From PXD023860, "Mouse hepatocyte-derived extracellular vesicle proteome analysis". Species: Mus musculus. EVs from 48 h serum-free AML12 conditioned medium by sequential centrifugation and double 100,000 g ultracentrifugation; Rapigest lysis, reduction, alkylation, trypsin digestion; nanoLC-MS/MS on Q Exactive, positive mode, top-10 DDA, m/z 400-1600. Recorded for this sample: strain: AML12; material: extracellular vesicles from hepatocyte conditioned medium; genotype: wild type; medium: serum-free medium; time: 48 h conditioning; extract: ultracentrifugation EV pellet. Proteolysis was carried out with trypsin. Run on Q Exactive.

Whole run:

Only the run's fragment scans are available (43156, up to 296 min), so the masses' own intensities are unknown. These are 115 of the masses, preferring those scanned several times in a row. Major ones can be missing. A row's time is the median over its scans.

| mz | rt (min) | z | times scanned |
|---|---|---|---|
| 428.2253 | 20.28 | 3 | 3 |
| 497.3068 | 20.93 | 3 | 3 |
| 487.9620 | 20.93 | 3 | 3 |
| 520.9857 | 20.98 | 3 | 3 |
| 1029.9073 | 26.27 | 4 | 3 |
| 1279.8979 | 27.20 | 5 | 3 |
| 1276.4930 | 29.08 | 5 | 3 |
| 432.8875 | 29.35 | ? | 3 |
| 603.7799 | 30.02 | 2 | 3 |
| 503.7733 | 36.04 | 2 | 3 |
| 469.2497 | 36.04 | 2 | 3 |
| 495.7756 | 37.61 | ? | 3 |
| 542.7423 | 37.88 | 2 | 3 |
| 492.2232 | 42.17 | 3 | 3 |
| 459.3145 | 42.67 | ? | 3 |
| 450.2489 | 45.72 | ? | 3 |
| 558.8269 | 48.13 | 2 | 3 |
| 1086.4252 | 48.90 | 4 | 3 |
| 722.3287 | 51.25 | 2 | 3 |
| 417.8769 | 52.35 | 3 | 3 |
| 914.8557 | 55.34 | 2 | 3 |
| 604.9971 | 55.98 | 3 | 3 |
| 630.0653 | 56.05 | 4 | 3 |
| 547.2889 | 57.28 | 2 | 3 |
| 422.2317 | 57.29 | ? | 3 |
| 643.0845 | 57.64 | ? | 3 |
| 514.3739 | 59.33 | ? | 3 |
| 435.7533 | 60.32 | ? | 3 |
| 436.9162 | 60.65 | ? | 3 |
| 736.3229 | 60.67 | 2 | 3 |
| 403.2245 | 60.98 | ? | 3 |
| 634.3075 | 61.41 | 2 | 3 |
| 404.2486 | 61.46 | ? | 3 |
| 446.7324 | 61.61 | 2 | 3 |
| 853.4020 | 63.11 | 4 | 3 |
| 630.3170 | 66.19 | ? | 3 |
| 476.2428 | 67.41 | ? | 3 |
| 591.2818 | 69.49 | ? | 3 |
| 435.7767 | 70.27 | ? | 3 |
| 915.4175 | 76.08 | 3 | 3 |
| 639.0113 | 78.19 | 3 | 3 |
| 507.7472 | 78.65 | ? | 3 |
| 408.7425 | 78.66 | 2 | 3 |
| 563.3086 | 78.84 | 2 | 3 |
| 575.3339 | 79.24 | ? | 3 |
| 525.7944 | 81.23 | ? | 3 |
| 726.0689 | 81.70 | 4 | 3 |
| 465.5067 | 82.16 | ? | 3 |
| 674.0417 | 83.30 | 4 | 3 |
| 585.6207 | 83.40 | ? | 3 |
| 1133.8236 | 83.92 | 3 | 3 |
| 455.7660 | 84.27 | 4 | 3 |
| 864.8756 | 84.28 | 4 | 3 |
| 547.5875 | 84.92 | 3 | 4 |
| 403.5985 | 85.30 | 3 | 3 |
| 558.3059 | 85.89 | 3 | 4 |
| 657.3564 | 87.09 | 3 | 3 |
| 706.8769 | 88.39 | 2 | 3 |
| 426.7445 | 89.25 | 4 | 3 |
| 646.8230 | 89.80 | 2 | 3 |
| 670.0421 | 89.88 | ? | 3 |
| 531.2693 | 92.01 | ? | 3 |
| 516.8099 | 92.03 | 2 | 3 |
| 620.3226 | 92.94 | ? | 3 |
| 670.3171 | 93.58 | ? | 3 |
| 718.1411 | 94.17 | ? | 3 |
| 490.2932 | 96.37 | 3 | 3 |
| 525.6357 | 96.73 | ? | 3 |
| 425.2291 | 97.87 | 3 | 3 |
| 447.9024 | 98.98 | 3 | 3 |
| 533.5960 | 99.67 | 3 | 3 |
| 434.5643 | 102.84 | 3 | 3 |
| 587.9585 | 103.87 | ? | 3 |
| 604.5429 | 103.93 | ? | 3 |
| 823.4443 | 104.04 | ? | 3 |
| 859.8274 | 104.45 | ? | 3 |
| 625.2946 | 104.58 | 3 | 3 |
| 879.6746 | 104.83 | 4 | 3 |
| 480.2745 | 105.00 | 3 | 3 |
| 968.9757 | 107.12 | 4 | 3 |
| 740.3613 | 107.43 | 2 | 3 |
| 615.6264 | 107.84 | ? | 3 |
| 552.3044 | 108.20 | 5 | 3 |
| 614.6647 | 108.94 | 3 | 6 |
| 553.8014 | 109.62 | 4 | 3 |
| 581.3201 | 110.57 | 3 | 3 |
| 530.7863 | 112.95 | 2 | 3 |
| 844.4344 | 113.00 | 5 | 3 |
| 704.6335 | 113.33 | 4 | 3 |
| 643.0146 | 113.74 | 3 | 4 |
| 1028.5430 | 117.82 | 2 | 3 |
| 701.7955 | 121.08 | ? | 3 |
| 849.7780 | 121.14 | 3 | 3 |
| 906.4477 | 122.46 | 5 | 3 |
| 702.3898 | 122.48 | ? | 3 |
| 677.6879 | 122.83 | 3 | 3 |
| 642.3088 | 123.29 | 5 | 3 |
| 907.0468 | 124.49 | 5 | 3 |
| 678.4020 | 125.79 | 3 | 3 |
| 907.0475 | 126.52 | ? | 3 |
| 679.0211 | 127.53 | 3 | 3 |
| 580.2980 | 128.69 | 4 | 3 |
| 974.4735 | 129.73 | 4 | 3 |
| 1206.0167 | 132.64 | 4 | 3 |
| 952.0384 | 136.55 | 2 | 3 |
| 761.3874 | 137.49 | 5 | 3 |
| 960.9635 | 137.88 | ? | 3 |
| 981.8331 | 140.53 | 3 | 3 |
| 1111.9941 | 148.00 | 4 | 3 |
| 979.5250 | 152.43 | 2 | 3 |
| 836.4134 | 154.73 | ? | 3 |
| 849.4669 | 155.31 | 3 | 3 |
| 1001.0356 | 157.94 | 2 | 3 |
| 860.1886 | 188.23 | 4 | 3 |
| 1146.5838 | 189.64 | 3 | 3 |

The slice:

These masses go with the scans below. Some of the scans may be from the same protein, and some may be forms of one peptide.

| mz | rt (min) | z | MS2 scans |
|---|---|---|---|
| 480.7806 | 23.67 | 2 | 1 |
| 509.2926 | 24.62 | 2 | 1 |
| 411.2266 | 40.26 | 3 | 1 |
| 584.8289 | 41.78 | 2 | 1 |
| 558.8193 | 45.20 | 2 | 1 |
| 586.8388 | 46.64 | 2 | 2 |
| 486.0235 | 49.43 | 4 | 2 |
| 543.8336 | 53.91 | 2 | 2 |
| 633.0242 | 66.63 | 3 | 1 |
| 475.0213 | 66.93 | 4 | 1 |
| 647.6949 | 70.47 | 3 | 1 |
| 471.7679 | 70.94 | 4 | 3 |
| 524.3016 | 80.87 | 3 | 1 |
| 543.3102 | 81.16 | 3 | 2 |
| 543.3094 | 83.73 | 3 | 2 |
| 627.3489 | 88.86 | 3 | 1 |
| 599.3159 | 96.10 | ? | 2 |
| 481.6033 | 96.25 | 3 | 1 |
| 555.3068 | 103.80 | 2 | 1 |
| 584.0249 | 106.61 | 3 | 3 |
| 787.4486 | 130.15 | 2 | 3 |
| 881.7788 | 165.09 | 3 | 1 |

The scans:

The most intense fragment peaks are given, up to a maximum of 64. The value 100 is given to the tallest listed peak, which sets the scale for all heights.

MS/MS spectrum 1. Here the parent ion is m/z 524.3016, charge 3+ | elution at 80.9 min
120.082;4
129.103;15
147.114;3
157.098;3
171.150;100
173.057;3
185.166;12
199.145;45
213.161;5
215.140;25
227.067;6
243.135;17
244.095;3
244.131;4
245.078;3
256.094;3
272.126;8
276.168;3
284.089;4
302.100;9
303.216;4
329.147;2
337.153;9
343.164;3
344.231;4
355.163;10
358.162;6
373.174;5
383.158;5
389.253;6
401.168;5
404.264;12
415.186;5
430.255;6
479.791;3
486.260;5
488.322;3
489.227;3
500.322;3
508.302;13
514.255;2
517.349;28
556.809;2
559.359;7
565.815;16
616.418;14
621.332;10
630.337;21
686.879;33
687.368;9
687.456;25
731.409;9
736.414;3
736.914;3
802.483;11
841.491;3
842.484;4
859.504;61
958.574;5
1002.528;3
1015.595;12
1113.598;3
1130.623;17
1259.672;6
Fragment ions: 147.114 = y1 +K, 303.216 = y2 +R, 404.264 = y3 +T, 517.349 = y4 +L, 616.418 = y5 +V, 687.456 = y6 +A, 344.231 = y6^2, 802.483 = y7 +D, 859.504 = y8 +G, 430.255 = y8^2, 958.574 = y9 +V, 479.791 = y9^2, 1015.595 = y10 +G, 508.302 = y10^2, 1130.623 = y11 +D, 565.815 = y11^2, 1259.672 = y12 +E, 630.337 = y12^2, 686.879 = y13^2 +I, 736.414 = y14^2 +V, 199.145 = b2 +VV, 129.103 = y1-H2O, 500.322 = y4-NH3, 841.491 = y8-H2O, 842.484 = y8-NH3, 1113.598 = y11-NH3, 556.809 = y11-H2O^2, 621.332 = y12-H2O^2, 171.150 = a2, 157.098 = int GV, 173.057 = int DG, 185.166 = int VI-CO, 213.161 = int VI, 215.140 = int LT, 227.067 = int ED-H2O, 243.135 = int IE, 244.095 = int GDA, 245.078 = int ED, 272.126 = int DGV, 284.089 = int EDG-H2O, 302.100 = int EDG, 329.147 = int DGVG, 343.164 = int VGDA, 358.162 = int IED, 401.168 = int EDGV, 415.186 = int IEDG, 736.914 = y14^2 M+1
Match: VVIEDGVGDAVLTRK (99%)
Protein: Complement C3 (C3, P01027)

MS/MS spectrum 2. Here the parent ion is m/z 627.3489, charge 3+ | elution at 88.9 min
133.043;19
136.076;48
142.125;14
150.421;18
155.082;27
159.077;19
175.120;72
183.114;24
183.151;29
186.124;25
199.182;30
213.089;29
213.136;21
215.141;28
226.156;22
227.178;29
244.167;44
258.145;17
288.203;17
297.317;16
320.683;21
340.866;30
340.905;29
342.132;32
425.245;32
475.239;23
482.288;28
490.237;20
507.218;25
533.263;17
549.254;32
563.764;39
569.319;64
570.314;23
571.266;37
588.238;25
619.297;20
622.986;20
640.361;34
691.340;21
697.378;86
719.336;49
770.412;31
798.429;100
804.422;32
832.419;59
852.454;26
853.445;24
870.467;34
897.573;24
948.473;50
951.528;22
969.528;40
Fragment ions: 175.120 = y1 +R, 288.203 = y2 +L, 213.136 = y3^2 +H, 482.288 = y4 +G, 569.319 = y5 +S, 640.361 = y6 +A, 320.683 = y6^2, 697.378 = y7 +G, 798.429 = y8 +T, 425.245 = b4, 870.467 = b8, 969.528 = b9 +V, 770.412 = y15-NH3^2, 852.454 = b8-H2O, 853.445 = b8-NH3, 951.528 = b9-H2O, 183.114 = a2
Match: (-17.03)-QVLTSEKTVLTGASGHLR (99%)
Protein: Complement C3 (C3, P01027)

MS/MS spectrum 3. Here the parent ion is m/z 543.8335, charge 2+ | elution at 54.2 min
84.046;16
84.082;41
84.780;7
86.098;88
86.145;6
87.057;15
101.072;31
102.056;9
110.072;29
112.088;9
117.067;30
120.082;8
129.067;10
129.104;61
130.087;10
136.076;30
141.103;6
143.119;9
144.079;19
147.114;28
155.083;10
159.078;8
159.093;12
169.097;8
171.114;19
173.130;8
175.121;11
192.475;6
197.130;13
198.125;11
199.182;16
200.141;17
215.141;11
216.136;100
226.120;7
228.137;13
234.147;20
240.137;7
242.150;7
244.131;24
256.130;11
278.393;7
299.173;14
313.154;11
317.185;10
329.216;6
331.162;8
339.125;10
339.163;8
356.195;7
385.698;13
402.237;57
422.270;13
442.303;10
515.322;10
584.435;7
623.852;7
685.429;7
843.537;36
Fragment ions: 147.114 = y1 +K, 234.147 = y2 +S, 402.237 = y4 +PA, 515.322 = y5 +I, 843.537 = y8 +SIK, 422.270 = y8^2, 244.131 = b2 +(+57.02)-SV, 331.162 = b3 +S, 685.429 = b6 +IKI, 129.104 = y1-H2O, 130.087 = y1-NH3, 226.120 = b2-H2O, 313.154 = b3-H2O, 117.067 = a1, 216.136 = a2, 141.103 = int PA-CO, 159.078 = int AS, 169.097 = int PA, 256.130 = int PAS, 442.303 = int SIKI, 84.082 = imm. K-NH3, 86.098 = imm. L/I
Match: (+57.02)-SVSIKIPASK (70%)
Protein: Complement C3 (C3, P01027), if the peptide is right

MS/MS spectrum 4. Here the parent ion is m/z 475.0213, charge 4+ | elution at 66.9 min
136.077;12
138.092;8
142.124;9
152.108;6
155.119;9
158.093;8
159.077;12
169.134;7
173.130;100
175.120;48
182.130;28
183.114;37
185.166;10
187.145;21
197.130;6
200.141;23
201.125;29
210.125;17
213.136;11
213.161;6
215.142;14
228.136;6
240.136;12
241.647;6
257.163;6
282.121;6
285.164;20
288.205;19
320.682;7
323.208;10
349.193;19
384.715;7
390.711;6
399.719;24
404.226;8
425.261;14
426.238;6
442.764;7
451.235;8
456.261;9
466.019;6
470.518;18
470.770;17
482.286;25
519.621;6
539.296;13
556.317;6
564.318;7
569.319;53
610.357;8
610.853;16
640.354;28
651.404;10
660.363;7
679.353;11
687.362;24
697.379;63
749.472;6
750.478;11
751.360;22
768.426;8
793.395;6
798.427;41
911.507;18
Compared with scan 2, the neutral mass is about 17.03 Da heavier. The peaks in common include that scan's y2, y3^2, y4, y5, y6, y6^2, y7 and y8.
Fragment ions: 175.120 = y1 +R, 288.205 = y2 +L, 425.261 = y3 +H, 213.136 = y3^2, 482.286 = y4 +G, 241.647 = y4^2, 569.319 = y5 +S, 285.164 = y5^2, 640.354 = y6 +A, 320.682 = y6^2, 697.379 = y7 +G, 349.193 = y7^2, 798.427 = y8 +T, 399.719 = y8^2, 911.507 = y9 +L, 456.261 = y9^2, 556.317 = y11^2 +TV, 519.621 = y15^3, 228.136 = b2 +QV, 158.093 = y1-NH3, 390.711 = y8-H2O^2, 210.125 = b2-H2O, 323.208 = b3-H2O, 768.426 = b7-H2O, 384.715 = b7-H2O^2, 200.141 = a2, 470.518 = parent-H2O^4, 159.077 = int TG, 173.130 = int TV-CO, 183.114 = int TV-H2O, 185.166 = int VL-CO, 187.145 = int LT-CO, 197.130 = int LT-H2O, 201.125 = int TV, 213.161 = int VL, 215.142 = int LT, 282.121 = int SGH, 470.770 = parent-H2O^4 M+1
Match: QVLTSEKTVLTGASGHLR (99%)
Protein: Complement C3 (C3, P01027)

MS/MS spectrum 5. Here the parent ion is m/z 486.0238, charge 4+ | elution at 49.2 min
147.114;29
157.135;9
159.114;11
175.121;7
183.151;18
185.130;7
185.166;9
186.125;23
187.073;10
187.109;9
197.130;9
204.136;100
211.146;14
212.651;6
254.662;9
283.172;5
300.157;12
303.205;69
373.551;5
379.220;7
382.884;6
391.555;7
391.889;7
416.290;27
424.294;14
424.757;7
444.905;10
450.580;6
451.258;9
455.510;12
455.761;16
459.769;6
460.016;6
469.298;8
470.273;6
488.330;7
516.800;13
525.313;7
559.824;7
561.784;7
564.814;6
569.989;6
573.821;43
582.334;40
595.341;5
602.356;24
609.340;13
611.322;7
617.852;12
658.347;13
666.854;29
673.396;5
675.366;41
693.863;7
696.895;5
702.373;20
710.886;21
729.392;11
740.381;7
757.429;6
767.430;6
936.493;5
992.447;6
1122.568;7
Fragment ions: -
Match: unassigned

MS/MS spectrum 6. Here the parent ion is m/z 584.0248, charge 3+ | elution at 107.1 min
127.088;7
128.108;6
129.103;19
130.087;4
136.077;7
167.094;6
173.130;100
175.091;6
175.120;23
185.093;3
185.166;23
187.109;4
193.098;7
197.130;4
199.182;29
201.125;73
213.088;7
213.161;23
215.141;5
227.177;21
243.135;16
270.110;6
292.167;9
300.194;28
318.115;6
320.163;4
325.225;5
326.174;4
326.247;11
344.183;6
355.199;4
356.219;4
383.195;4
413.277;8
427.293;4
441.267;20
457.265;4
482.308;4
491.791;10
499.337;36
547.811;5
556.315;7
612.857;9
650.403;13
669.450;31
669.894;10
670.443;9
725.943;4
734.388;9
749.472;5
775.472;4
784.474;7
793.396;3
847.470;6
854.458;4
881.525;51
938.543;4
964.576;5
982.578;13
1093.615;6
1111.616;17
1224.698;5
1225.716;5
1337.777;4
Fragment ions: 175.120 = y1 +R, 499.337 = y4 +PVK, 669.450 = y6 +GI, 784.474 = y7 +D, 881.525 = y8 +P, 441.267 = y8^2, 982.578 = y9 +T, 491.791 = y9^2, 1111.616 = y10 +E, 556.315 = y10^2, 1224.698 = y11 +I, 612.857 = y11^2, 1337.777 = y12 +L, 725.943 = y13^2 +I, 775.472 = y14^2 +V, 201.125 = b2 +TV, 300.194 = b3 +V, 413.277 = b4 +I, 482.308 = y4-NH3, 964.576 = y9-H2O, 1093.615 = y10-H2O, 173.130 = a2, 185.093 = int PD-CO, 185.166 = int VI-CO, 197.130 = int PV, 199.182 = int IL-CO, 213.088 = int PD, 213.161 = int VI, 215.141 = int IE-CO, 227.177 = int IL, 243.135 = int IE, 270.110 = int PDG, 325.225 = int PVK, 326.174 = int IET-H2O, 326.247 = int VIL, 344.183 = int IET, 356.219 = int LIE, 383.195 = int PDGI, 457.265 = int LIET
Match: TVVILIETPDGIPVKR (99%)
Protein: Complement C3 (C3, P01027)

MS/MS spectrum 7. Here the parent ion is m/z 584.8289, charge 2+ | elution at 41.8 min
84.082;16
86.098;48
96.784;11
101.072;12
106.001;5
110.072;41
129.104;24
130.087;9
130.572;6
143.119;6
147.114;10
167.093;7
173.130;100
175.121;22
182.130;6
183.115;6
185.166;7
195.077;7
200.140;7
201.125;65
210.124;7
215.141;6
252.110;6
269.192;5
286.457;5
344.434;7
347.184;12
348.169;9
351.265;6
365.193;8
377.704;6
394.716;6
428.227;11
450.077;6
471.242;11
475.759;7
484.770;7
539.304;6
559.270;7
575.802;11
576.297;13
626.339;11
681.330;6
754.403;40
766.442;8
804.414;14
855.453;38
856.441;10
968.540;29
Fragment ions: 175.121 = y1 +R, 539.304 = y4 +GH(+57.02)L, 626.339 = y5 +S, 754.403 = y7 +GA, 377.704 = y7^2, 855.453 = y8 +T, 428.227 = y8^2, 968.540 = y9 +L, 484.770 = y9^2, 201.125 = b2 +TV, 475.759 = y9-H2O^2, 183.115 = b2-H2O, 173.130 = a2, 215.141 = int LT, 252.110 = int GH(+57.02), 365.193 = int GH(+57.02)L, 86.098 = imm. L/I, 110.072 = imm. H
Match: TVLTGASGH(+57.02)LR (70%)
Protein: Complement C3 (C3, P01027), if the peptide is right

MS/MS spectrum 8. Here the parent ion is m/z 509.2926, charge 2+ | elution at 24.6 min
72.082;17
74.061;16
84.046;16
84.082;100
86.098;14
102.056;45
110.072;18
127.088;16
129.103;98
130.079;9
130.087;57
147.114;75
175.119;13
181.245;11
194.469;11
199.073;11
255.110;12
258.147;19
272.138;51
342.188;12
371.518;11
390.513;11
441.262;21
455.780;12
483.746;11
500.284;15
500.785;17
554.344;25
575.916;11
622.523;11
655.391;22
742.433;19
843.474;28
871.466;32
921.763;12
Fragment ions: 147.114 = y1 +K, 342.188 = b2 +(+57.02)-RQ, 441.262 = b3 +V, 554.344 = b4 +L, 655.391 = b5 +T, 742.433 = b6 +S, 871.466 = b7 +E, 129.103 = y1-H2O, 130.087 = y1-NH3, 258.147 = y2-H2O, 843.474 = a7, 500.284 = parent-H2O^2, 500.785 = parent-NH3^2, 72.082 = imm. V, 74.061 = imm. T, 84.046 = imm. E-H2O, 84.082 = imm. K-NH3, 86.098 = imm. L/I, 102.056 = imm. E
Match: (+57.02)-RQVLTSEK (60%)
Protein: Complement C3 (C3, P01027), if the peptide is right

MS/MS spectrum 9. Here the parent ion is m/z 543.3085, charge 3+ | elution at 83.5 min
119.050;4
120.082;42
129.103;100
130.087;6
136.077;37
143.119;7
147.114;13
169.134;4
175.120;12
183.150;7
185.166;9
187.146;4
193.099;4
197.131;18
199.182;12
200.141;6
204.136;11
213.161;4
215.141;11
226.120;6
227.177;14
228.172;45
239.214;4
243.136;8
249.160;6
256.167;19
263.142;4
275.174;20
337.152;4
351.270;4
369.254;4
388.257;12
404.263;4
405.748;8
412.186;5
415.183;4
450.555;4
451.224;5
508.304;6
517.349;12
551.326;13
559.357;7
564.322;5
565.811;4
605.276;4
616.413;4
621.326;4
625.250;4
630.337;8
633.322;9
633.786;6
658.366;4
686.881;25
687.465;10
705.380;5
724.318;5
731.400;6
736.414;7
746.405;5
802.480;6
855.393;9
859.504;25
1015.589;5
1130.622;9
Relative to scan 1, the neutral mass is about 57.02 Da heavier. Recurring here: that scan's y8, y10, y10^2, y11, y11^2, y12^2, y13^2 and y14^2. Moved by the same mass: that scan's b2 to 256.167.
Fragment ions: 147.114 = y1 +K, 404.263 = y3 +TR, 517.349 = y4 +L, 616.413 = y5 +V, 687.465 = y6 +A, 802.480 = y7 +D, 859.504 = y8 +G, 1015.589 = y10 +GV, 508.304 = y10^2, 1130.622 = y11 +D, 565.811 = y11^2, 630.337 = y12^2 +E, 686.881 = y13^2 +I, 736.414 = y14^2 +V, 256.167 = b2 +(+57.02)-VV, 369.254 = b3 +I, 130.087 = y1-NH3, 621.326 = y12-H2O^2, 129.103 = a1, 228.172 = a2, 185.166 = int VI-CO, 187.146 = int LT-CO, 197.131 = int LT-H2O, 213.161 = int VI, 215.141 = int LT, 243.136 = int IE, 415.183 = int IEDG
Match: (+57.02)-VVIEDGVGDAVLTRK (85%)
Protein: Complement C3 (C3, P01027)

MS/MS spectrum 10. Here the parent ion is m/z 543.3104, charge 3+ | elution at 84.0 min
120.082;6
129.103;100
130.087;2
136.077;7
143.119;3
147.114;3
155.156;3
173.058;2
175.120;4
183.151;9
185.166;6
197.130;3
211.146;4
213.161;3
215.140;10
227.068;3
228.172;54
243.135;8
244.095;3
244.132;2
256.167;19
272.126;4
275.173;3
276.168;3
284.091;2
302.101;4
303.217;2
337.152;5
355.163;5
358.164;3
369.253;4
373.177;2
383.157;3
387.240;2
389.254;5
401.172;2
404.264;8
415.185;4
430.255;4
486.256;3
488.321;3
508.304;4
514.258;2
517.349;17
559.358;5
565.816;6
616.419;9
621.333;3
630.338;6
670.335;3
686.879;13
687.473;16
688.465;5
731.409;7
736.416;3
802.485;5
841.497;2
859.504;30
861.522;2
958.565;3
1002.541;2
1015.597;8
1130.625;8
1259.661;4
The same precursor as scan 9. Shared peaks include that scan's y8, y10, y10^2, y11, y11^2, y12^2, y13^2 and y14^2.
Fragment ions: 147.114 = y1 +K, 303.217 = y2 +R, 404.264 = y3 +T, 517.349 = y4 +L, 616.419 = y5 +V, 802.485 = y7 +DA, 859.504 = y8 +G, 430.255 = y8^2, 958.565 = y9 +V, 1015.597 = y10 +G, 508.304 = y10^2, 1130.625 = y11 +D, 565.816 = y11^2, 1259.661 = y12 +E, 630.338 = y12^2, 686.879 = y13^2 +I, 736.416 = y14^2 +V, 256.167 = b2 +(+57.02)-VV, 369.253 = b3 +I, 130.087 = y1-NH3, 387.240 = y3-NH3, 841.497 = y8-H2O, 621.333 = y12-H2O^2, 129.103 = a1, 228.172 = a2, 173.058 = int DG, 185.166 = int VI-CO, 197.130 = int LT-H2O, 213.161 = int VI, 215.140 = int LT, 243.135 = int IE, 244.095 = int GDA, 272.126 = int DGV, 284.091 = int EDG-H2O, 302.101 = int EDG, 358.164 = int IED, 401.172 = int EDGV, 415.185 = int IEDG
Match: (+57.02)-VVIEDGVGDAVLTRK (85%)
Protein: Complement C3 (C3, P01027)

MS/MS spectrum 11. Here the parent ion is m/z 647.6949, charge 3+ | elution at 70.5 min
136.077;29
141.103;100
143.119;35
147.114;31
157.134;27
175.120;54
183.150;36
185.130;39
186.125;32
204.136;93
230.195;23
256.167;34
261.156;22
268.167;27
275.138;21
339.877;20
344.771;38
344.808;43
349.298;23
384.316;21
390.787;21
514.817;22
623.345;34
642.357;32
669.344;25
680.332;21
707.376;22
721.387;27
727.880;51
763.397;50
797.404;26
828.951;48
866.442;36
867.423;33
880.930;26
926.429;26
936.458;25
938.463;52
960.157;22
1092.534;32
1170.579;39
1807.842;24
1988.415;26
Fragment ions: 147.114 = y1 +K, 204.136 = y2 +G, 642.357 = y13^2, 828.951 = y16^2 +LME, 727.880 = b13^2, 763.397 = b14^2 +A, 186.125 = y2-H2O, 268.167 = b2-NH3
Match: K(+57.02)VLMEGVRPSNADALVGK (30%); else (+57.02)-KVLMEGVRPSNADALVGK (10%)
Too few site-determining ions to place the modification firmly.
Protein: Complement C3 (C3, P01027), if the peptide is right

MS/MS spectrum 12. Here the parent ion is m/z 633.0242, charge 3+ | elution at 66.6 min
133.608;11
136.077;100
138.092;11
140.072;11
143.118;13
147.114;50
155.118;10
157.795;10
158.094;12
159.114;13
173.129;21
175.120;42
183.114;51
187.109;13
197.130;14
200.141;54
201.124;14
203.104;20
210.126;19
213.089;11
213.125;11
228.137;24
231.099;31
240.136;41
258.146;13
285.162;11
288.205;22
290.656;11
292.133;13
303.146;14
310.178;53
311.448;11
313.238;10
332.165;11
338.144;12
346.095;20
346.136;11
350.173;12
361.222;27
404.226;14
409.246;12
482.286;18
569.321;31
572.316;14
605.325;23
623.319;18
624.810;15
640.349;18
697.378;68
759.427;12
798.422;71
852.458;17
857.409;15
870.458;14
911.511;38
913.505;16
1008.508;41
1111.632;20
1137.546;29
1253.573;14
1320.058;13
The same neutral mass as scan 4, in a different charge state and at about the same time. Shared peaks include that scan's y2, y4, y5, y5^2, y6, y7, y8 and y9.
Fragment ions: 175.120 = y1 +R, 288.205 = y2 +L, 482.286 = y4 +GH, 569.321 = y5 +S, 285.162 = y5^2, 640.349 = y6 +A, 697.378 = y7 +G, 798.422 = y8 +T, 911.511 = y9 +L, 1111.632 = y11 +TV, 228.137 = b2 +QV, 158.094 = y1-NH3, 623.319 = y6-NH3, 210.126 = b2-H2O, 870.458 = b8-NH3, 200.141 = a2
Match: QVLTSEKTVLTGASGHLR (99%)
Protein: Complement C3 (C3, P01027)
Likely also present: KESYSVYVYK/2 at m/z 633.33, with 147.114 = y1, 258.146 = b2, 310.178 = y2, 409.246 = y3, 572.316 = y4, 857.409 = b7, 1008.508 = y8, 1137.546 = y9

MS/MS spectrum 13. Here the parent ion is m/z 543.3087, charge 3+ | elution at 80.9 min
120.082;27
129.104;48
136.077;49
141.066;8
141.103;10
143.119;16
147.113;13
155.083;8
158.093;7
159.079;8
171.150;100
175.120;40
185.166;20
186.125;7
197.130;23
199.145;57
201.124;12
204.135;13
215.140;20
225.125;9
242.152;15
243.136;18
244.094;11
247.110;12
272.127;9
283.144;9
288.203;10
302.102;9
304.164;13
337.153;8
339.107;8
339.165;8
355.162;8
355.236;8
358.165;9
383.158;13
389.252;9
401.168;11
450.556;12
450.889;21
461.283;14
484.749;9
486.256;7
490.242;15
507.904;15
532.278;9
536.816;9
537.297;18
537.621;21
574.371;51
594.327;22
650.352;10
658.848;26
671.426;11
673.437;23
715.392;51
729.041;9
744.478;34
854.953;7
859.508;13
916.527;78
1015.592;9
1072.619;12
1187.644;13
Fragment ions: -
Match: unknown

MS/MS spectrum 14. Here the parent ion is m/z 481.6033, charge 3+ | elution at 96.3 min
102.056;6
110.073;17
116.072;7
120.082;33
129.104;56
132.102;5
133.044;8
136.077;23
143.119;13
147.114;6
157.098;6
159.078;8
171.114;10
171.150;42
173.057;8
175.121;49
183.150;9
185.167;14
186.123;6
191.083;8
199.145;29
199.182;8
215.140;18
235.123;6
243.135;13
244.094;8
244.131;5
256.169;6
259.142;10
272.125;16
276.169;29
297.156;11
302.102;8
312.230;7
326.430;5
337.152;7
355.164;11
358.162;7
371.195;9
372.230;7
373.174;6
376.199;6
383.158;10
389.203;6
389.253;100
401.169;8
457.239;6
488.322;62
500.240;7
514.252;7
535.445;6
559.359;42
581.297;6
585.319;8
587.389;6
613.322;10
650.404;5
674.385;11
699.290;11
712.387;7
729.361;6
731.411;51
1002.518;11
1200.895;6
Compared with scan 1, this peptide measures about 128.09 Da lighter. Recurring here: that scan's b2. Moved by the same mass: that scan's y2 to 175.121 (y1 here), y3 to 276.169 (y2 here), y4 to 389.253 (y3 here), y5 to 488.322 (y4 here), y6 to 559.359 (y5 here).
Fragment ions: 175.121 = y1 +R, 276.169 = y2 +T, 389.253 = y3 +L, 488.322 = y4 +V, 559.359 = y5 +A, 674.385 = y6 +D, 731.411 = y7 +G, 1002.518 = y10 +DGV, 199.145 = b2 +VV, 312.230 = b3 +I, 613.322 = b6 +EDG, 712.387 = b7 +V, 259.142 = y2-NH3, 372.230 = y3-NH3, 186.123 = y3-H2O^2, 171.150 = a2, 129.104 = int GV-CO, 143.119 = int AV-CO, 157.098 = int GV, 171.114 = int AV, 173.057 = int DG, 215.140 = int LT, 243.135 = int IE, 244.094 = int GDA, 272.125 = int DGV, 302.102 = int EDG, 358.162 = int IED, 401.169 = int EDGV, 102.056 = imm. E
Match: VVIEDGVGDAVLTR (99%)
Protein: Complement C3 (C3, P01027)

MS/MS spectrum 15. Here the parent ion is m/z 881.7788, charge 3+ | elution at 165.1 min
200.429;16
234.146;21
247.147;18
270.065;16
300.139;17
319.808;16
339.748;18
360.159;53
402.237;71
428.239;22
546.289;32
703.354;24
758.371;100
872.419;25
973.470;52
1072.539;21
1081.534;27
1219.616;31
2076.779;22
Fragment ions: 234.146 = y2 +SK, 402.237 = y4 +PA, 546.289 = y6 +GS, 758.371 = y8 +PD, 872.419 = y9 +N, 973.470 = y10 +T, 1072.539 = y11 +V, 1219.616 = y12 +F, 1081.534 = b9, 247.147 = int VF, 300.139 = int PAM, 360.159 = int PFD, 428.239 = int KPAM, 703.354 = int PFDLMV
Match: FFKPAMPFDLMVFVTNPDGSPASK (90%)
Protein: Complement C3 (C3, P01027)

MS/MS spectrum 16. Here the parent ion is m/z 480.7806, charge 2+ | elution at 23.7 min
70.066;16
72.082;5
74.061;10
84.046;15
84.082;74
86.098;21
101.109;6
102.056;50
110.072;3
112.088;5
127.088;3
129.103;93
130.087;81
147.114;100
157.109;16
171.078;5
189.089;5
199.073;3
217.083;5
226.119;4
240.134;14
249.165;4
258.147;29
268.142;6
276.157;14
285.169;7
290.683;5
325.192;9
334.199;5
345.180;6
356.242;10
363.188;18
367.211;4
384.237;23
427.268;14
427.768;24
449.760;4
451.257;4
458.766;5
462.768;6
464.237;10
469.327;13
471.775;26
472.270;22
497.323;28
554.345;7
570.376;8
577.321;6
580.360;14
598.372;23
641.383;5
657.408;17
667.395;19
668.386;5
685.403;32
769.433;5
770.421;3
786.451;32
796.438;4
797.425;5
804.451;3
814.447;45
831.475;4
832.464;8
Fragment ions: 147.114 = y1 +K, 276.157 = y2 +E, 363.188 = y3 +S, 464.237 = y4 +T, 577.321 = y5 +L, 804.451 = y7 +QV, 285.169 = b2 +RQ, 384.237 = b3 +V, 497.323 = b4 +L, 249.165 = b4^2, 598.372 = b5 +T, 685.403 = b6 +S, 814.447 = b7 +E, 129.103 = y1-H2O, 130.087 = y1-NH3, 258.147 = y2-H2O, 345.180 = y3-H2O, 268.142 = b2-NH3, 367.211 = b3-NH3, 580.360 = b5-H2O, 290.683 = b5-H2O^2, 667.395 = b6-H2O, 334.199 = b6-H2O^2, 796.438 = b7-H2O, 797.425 = b7-NH3, 356.242 = a3, 469.327 = a4, 570.376 = a5, 657.408 = a6, 786.451 = a7, 471.775 = parent-H2O^2, 472.270 = parent-NH3^2, 171.078 = int TS-H2O, 189.089 = int TS, 199.073 = int SE-H2O, 217.083 = int SE, 72.082 = imm. V, 74.061 = imm. T, 84.046 = imm. E-H2O, 84.082 = imm. K-NH3, 86.098 = imm. L/I, 101.109 = imm. K, 102.056 = imm. E, 112.088 = imm. R-NH3
Match: RQVLTSEK (99%)
Protein: Complement C3 (C3, P01027)

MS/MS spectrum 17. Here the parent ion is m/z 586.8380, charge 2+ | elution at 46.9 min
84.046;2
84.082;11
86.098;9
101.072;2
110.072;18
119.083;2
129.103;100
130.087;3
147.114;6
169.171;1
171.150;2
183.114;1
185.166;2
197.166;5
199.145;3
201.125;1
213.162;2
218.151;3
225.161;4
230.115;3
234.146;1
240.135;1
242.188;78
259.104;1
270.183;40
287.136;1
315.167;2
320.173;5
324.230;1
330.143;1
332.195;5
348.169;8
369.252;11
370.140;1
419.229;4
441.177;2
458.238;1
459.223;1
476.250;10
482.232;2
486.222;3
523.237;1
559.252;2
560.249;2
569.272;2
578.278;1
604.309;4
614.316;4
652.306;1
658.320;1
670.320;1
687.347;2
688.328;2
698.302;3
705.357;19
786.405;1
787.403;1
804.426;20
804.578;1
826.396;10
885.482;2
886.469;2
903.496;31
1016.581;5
Fragment ions: 147.114 = y1 +K, 218.151 = y2 +A, 332.195 = y3 +N, 419.229 = y4 +S, 476.250 = y5 +G, 604.309 = y6 +Q, 705.357 = y7 +T, 804.426 = y8 +V, 903.496 = y9 +V, 1016.581 = y10 +L, 270.183 = b2 +(+57.02)-VL, 369.252 = b3 +V, 130.087 = y1-NH3, 201.125 = y2-NH3, 315.167 = y3-NH3, 458.238 = y5-H2O, 459.223 = y5-NH3, 230.115 = y5-NH3^2, 687.347 = y7-H2O, 688.328 = y7-NH3, 787.403 = y8-NH3, 885.482 = y9-H2O, 886.469 = y9-NH3, 129.103 = a1, 242.188 = a2, 171.150 = int VV-CO, 185.166 = int LV-CO, 199.145 = int VV, 213.162 = int LV, 259.104 = int GSN, 287.136 = int TQG, 330.143 = int GSNA, 84.046 = imm. Q-NH3, 84.082 = imm. K-NH3, 86.098 = imm. L/I, 101.072 = imm. Q
Match: (+57.02)-VLVVTQGSNAK (85%)
Protein: Complement C3 (C3, P01027)

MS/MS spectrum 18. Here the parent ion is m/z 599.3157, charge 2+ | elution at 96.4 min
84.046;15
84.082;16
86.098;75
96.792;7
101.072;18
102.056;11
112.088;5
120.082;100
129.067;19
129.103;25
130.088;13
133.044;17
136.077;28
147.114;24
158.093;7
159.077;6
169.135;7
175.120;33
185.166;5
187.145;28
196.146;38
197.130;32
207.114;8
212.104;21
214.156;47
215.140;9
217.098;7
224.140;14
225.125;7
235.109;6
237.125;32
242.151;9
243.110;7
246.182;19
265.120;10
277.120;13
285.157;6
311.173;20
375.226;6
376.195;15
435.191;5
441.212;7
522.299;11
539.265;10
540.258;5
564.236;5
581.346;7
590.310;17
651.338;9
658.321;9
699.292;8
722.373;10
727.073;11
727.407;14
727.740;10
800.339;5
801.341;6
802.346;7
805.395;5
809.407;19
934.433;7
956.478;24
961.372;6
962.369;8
Fragment ions: 147.114 = y1 +K, 246.182 = y2 +V, 375.226 = y3 +E, 522.299 = y4 +F, 651.338 = y5 +E, 722.373 = y6 +A, 809.407 = y7 +S, 956.478 = y8 +F, 242.151 = b2 +QI, 129.103 = y1-H2O, 130.088 = y1-NH3, 224.140 = b2-H2O, 225.125 = b2-NH3, 658.321 = b6-H2O, 805.395 = b7-H2O, 934.433 = b8-H2O, 101.072 = a1, 214.156 = a2, 590.310 = parent-H2O^2, 159.077 = int SA, 207.114 = int FS-CO, 217.098 = int FS-H2O, 235.109 = int FS, 277.120 = int EF, 435.191 = int FSAE, 84.046 = imm. E-H2O, 84.082 = imm. K-NH3, 86.098 = imm. L/I, 102.056 = imm. E, 120.082 = imm. F
Match: QIFSAEFEVK (99%)
Protein: Complement C3 (C3, P01027)

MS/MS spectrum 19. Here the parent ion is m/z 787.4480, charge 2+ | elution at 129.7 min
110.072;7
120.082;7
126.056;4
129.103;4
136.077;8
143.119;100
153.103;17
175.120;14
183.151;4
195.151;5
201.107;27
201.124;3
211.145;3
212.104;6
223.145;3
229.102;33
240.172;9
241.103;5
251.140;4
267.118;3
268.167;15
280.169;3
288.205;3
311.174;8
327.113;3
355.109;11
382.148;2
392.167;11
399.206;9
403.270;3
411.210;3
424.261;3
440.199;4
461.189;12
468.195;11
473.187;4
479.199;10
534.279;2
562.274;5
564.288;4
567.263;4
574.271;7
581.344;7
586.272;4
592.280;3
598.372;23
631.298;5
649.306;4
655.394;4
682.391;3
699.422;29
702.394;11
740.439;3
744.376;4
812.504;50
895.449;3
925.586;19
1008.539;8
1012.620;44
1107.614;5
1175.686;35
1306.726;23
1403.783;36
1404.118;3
Fragment ions: 175.120 = y1 +R, 288.205 = y2 +L, 598.372 = y5 +PNV, 699.422 = y6 +T, 812.504 = y7 +I, 925.586 = y8 +I, 1012.620 = y9 +S, 1175.686 = y10 +Y, 1306.726 = y11 +M, 1403.783 = y12 +P, 702.394 = y12^2, 268.167 = b3 +GIP, 399.206 = b4 +M, 562.274 = b5 +Y, 649.306 = b6 +S, 581.344 = y5-NH3, 682.391 = y6-NH3, 153.103 = b2-H2O, 631.298 = b6-H2O, 744.376 = b7-H2O, 143.119 = a2, 240.172 = a3, 534.279 = a5, 183.151 = int IP-CO, 201.107 = int PM-CO, 201.124 = int SI, 211.145 = int IP, 212.104 = int PN, 229.102 = int PM, 311.174 = int PNV, 382.148 = int MYS, 392.167 = int PMY, 424.261 = int PNVL, 479.199 = int PMYS, 592.280 = int PMYSI, 136.077 = imm. Y
Match: GIPMYSIITPNVLR (99%)
Protein: Complement C3 (C3, P01027)

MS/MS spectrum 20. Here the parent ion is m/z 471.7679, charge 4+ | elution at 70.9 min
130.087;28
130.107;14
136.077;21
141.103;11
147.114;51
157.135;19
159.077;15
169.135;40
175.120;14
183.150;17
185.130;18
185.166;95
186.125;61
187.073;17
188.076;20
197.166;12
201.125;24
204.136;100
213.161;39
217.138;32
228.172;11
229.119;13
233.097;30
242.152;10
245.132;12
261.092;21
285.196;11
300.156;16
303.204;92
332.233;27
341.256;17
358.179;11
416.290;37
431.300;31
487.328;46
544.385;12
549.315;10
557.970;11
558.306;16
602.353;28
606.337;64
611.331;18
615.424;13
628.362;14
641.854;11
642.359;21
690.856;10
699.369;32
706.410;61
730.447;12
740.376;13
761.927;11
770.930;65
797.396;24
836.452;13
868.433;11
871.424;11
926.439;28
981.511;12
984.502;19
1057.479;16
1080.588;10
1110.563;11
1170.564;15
Fragment ions: 147.114 = y1 +K, 204.136 = y2 +G, 303.204 = y3 +V, 416.290 = y4 +L, 487.328 = y5 +A, 602.353 = y6 +D, 642.359 = y13^2, 228.172 = b2 +KV, 341.256 = b3 +L, 549.315 = b10^2, 606.337 = b11^2 +N, 641.854 = b12^2 +A, 699.369 = b13^2 +D, 130.087 = y1-NH3, 186.125 = y2-H2O, 285.196 = y3-H2O, 1080.588 = b10-NH3, 690.856 = b13-NH3^2, 300.156 = int DAL
Match: KVLMEGVRPSNADALVGK (99%)
Protein: Complement C3 (C3, P01027)

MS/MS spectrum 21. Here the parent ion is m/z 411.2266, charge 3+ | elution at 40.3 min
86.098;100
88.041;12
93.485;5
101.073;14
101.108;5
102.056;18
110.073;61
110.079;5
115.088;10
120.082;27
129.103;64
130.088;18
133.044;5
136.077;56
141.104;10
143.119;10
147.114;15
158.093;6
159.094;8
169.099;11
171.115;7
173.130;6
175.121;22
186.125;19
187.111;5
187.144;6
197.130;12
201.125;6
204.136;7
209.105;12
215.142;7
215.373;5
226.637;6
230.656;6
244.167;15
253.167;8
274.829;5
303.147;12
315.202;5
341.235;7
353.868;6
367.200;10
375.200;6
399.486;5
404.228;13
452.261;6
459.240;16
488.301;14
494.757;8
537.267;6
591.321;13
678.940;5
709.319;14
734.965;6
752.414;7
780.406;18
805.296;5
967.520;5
Fragment ions: 147.114 = y1 +K, 244.167 = y2 +P, 315.202 = y3 +A, 452.261 = y4 +H, 226.637 = y4^2, 341.235 = b3 +IRA, 488.301 = b4 +F, 780.406 = b6 +YE, 459.240 = b7^2 +H, 494.757 = b8^2 +A, 129.103 = y1-H2O, 130.088 = y1-NH3, 253.167 = b2-NH3, 752.414 = a6, 141.104 = int AP-CO, 169.099 = int AP, 209.105 = int HA, 86.098 = imm. L/I, 101.108 = imm. K, 102.056 = imm. E, 110.073 = imm. H, 120.082 = imm. F, 136.077 = imm. Y
Match: IRAFYEHAPK (99%)
Protein: Complement C3 (C3, P01027)

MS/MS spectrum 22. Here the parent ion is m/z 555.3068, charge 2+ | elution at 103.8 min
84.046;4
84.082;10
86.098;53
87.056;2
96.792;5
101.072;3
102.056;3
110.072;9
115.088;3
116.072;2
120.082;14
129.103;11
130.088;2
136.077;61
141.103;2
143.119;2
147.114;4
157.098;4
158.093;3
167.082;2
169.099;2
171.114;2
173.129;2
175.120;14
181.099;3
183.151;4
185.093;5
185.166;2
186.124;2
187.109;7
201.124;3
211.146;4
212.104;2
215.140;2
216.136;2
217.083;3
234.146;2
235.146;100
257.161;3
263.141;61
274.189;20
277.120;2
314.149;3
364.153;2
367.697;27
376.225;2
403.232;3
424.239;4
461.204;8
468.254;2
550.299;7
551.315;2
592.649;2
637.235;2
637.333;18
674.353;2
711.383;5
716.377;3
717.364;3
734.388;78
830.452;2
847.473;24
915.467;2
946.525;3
Fragment ions: 175.120 = y1 +R, 274.189 = y2 +V, 403.232 = y3 +E, 550.299 = y4 +F, 637.333 = y5 +S, 734.388 = y6 +P, 367.697 = y6^2, 847.473 = y7 +L, 424.239 = y7^2, 263.141 = b2 +YV, 376.225 = b3 +L, 158.093 = y1-NH3, 257.161 = y2-NH3, 716.377 = y6-H2O, 717.364 = y6-NH3, 830.452 = y7-NH3, 235.146 = a2, 157.098 = int PS-CO, 167.082 = int PS-H2O, 183.151 = int LP-CO, 185.093 = int PS, 211.146 = int LP, 277.120 = int FE, 364.153 = int SFE, 461.204 = int PSFE, 84.046 = imm. E-H2O, 86.098 = imm. L/I, 102.056 = imm. E, 120.082 = imm. F, 136.077 = imm. Y
Match: YVLPSFEVR (99%)
Protein: Complement C3 (C3, P01027)

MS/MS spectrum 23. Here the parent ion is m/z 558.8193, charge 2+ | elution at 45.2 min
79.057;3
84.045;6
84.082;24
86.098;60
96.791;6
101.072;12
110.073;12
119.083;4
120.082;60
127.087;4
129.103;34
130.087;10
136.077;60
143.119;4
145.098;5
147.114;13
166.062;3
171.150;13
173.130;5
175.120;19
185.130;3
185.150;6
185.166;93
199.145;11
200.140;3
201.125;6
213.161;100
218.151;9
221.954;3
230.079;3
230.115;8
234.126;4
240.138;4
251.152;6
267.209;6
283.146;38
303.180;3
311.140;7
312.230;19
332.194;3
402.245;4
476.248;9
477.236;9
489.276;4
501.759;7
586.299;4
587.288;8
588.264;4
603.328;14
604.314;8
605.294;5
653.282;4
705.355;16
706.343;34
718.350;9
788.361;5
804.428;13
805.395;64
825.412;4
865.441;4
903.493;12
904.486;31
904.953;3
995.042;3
Fragment ions: 147.114 = y1 +K, 218.151 = y2 +A, 332.194 = y3 +N, 476.248 = y5 +GS, 604.314 = y6 +Q, 705.355 = y7 +T, 804.428 = y8 +V, 903.493 = y9 +V, 213.161 = b2 +VL, 312.230 = b3 +V, 129.103 = y1-H2O, 130.087 = y1-NH3, 200.140 = y2-H2O, 201.125 = y2-NH3, 230.115 = y5-NH3^2, 586.299 = y6-H2O, 587.288 = y6-NH3, 185.166 = a2, 171.150 = int VV-CO, 199.145 = int VV, 84.045 = imm. Q-NH3, 84.082 = imm. K-NH3, 86.098 = imm. L/I, 101.072 = imm. Q
Match: VLVVTQGSNAK with an M+1 precursor (30%); else VLVVTQ(+0.98)GSNAK (30%); else VLVVTQGSN(+0.98)AK (20%)
Protein: Complement C3 (C3, P01027)

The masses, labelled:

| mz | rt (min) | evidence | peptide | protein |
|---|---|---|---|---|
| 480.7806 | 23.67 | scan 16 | RQVLTSEK | C3 |
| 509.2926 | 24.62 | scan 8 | (+57.02)-RQVLTSEK (uncertain) | C3, if the peptide is right |
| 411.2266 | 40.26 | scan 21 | IRAFYEHAPK | C3 |
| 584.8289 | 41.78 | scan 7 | TVLTGASGH(+57.02)LR (uncertain) | C3, if the peptide is right |
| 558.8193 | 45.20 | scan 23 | VLVVTQGSNAK with an M+1 precursor (modification uncertain) | C3 |
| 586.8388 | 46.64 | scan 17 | (+57.02)-VLVVTQGSNAK | C3 |
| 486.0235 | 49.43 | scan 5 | unassigned | - |
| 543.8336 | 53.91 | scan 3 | (+57.02)-SVSIKIPASK (uncertain) | C3, if the peptide is right |
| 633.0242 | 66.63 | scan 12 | QVLTSEKTVLTGASGHLR | C3 |
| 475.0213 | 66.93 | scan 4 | QVLTSEKTVLTGASGHLR | C3 |
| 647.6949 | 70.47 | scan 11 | K(+57.02)VLMEGVRPSNADALVGK (only a guess) | C3, if the peptide is right |
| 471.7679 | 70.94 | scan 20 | KVLMEGVRPSNADALVGK | C3 |
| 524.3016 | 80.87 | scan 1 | VVIEDGVGDAVLTRK | C3 |
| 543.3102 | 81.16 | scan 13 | unassigned | - |
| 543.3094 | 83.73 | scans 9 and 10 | (+57.02)-VVIEDGVGDAVLTRK | C3 |
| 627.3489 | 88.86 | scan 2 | (-17.03)-QVLTSEKTVLTGASGHLR | C3 |
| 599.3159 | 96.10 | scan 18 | QIFSAEFEVK | C3 |
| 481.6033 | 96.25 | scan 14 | VVIEDGVGDAVLTR | C3 |
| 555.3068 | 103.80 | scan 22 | YVLPSFEVR | C3 |
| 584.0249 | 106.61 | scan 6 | TVVILIETPDGIPVKR | C3 |
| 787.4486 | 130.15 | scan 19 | GIPMYSIITPNVLR | C3 |
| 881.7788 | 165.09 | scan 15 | FFKPAMPFDLMVFVTNPDGSPASK | C3 |

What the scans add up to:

- Scans 1, 2, 4, 6, 9, 10, 12, 14, 15, 16, 17, 18, 19, 20, 21, 22 and 23: 12 peptides of Complement C3 (C3, P01027). These scans cover residues 24-37, 67-85, 163-178, 207-226, 228-236, 292-323 and 364-398 of its 1663 residues. Scans 3, 7, 8 and 11 may belong here too.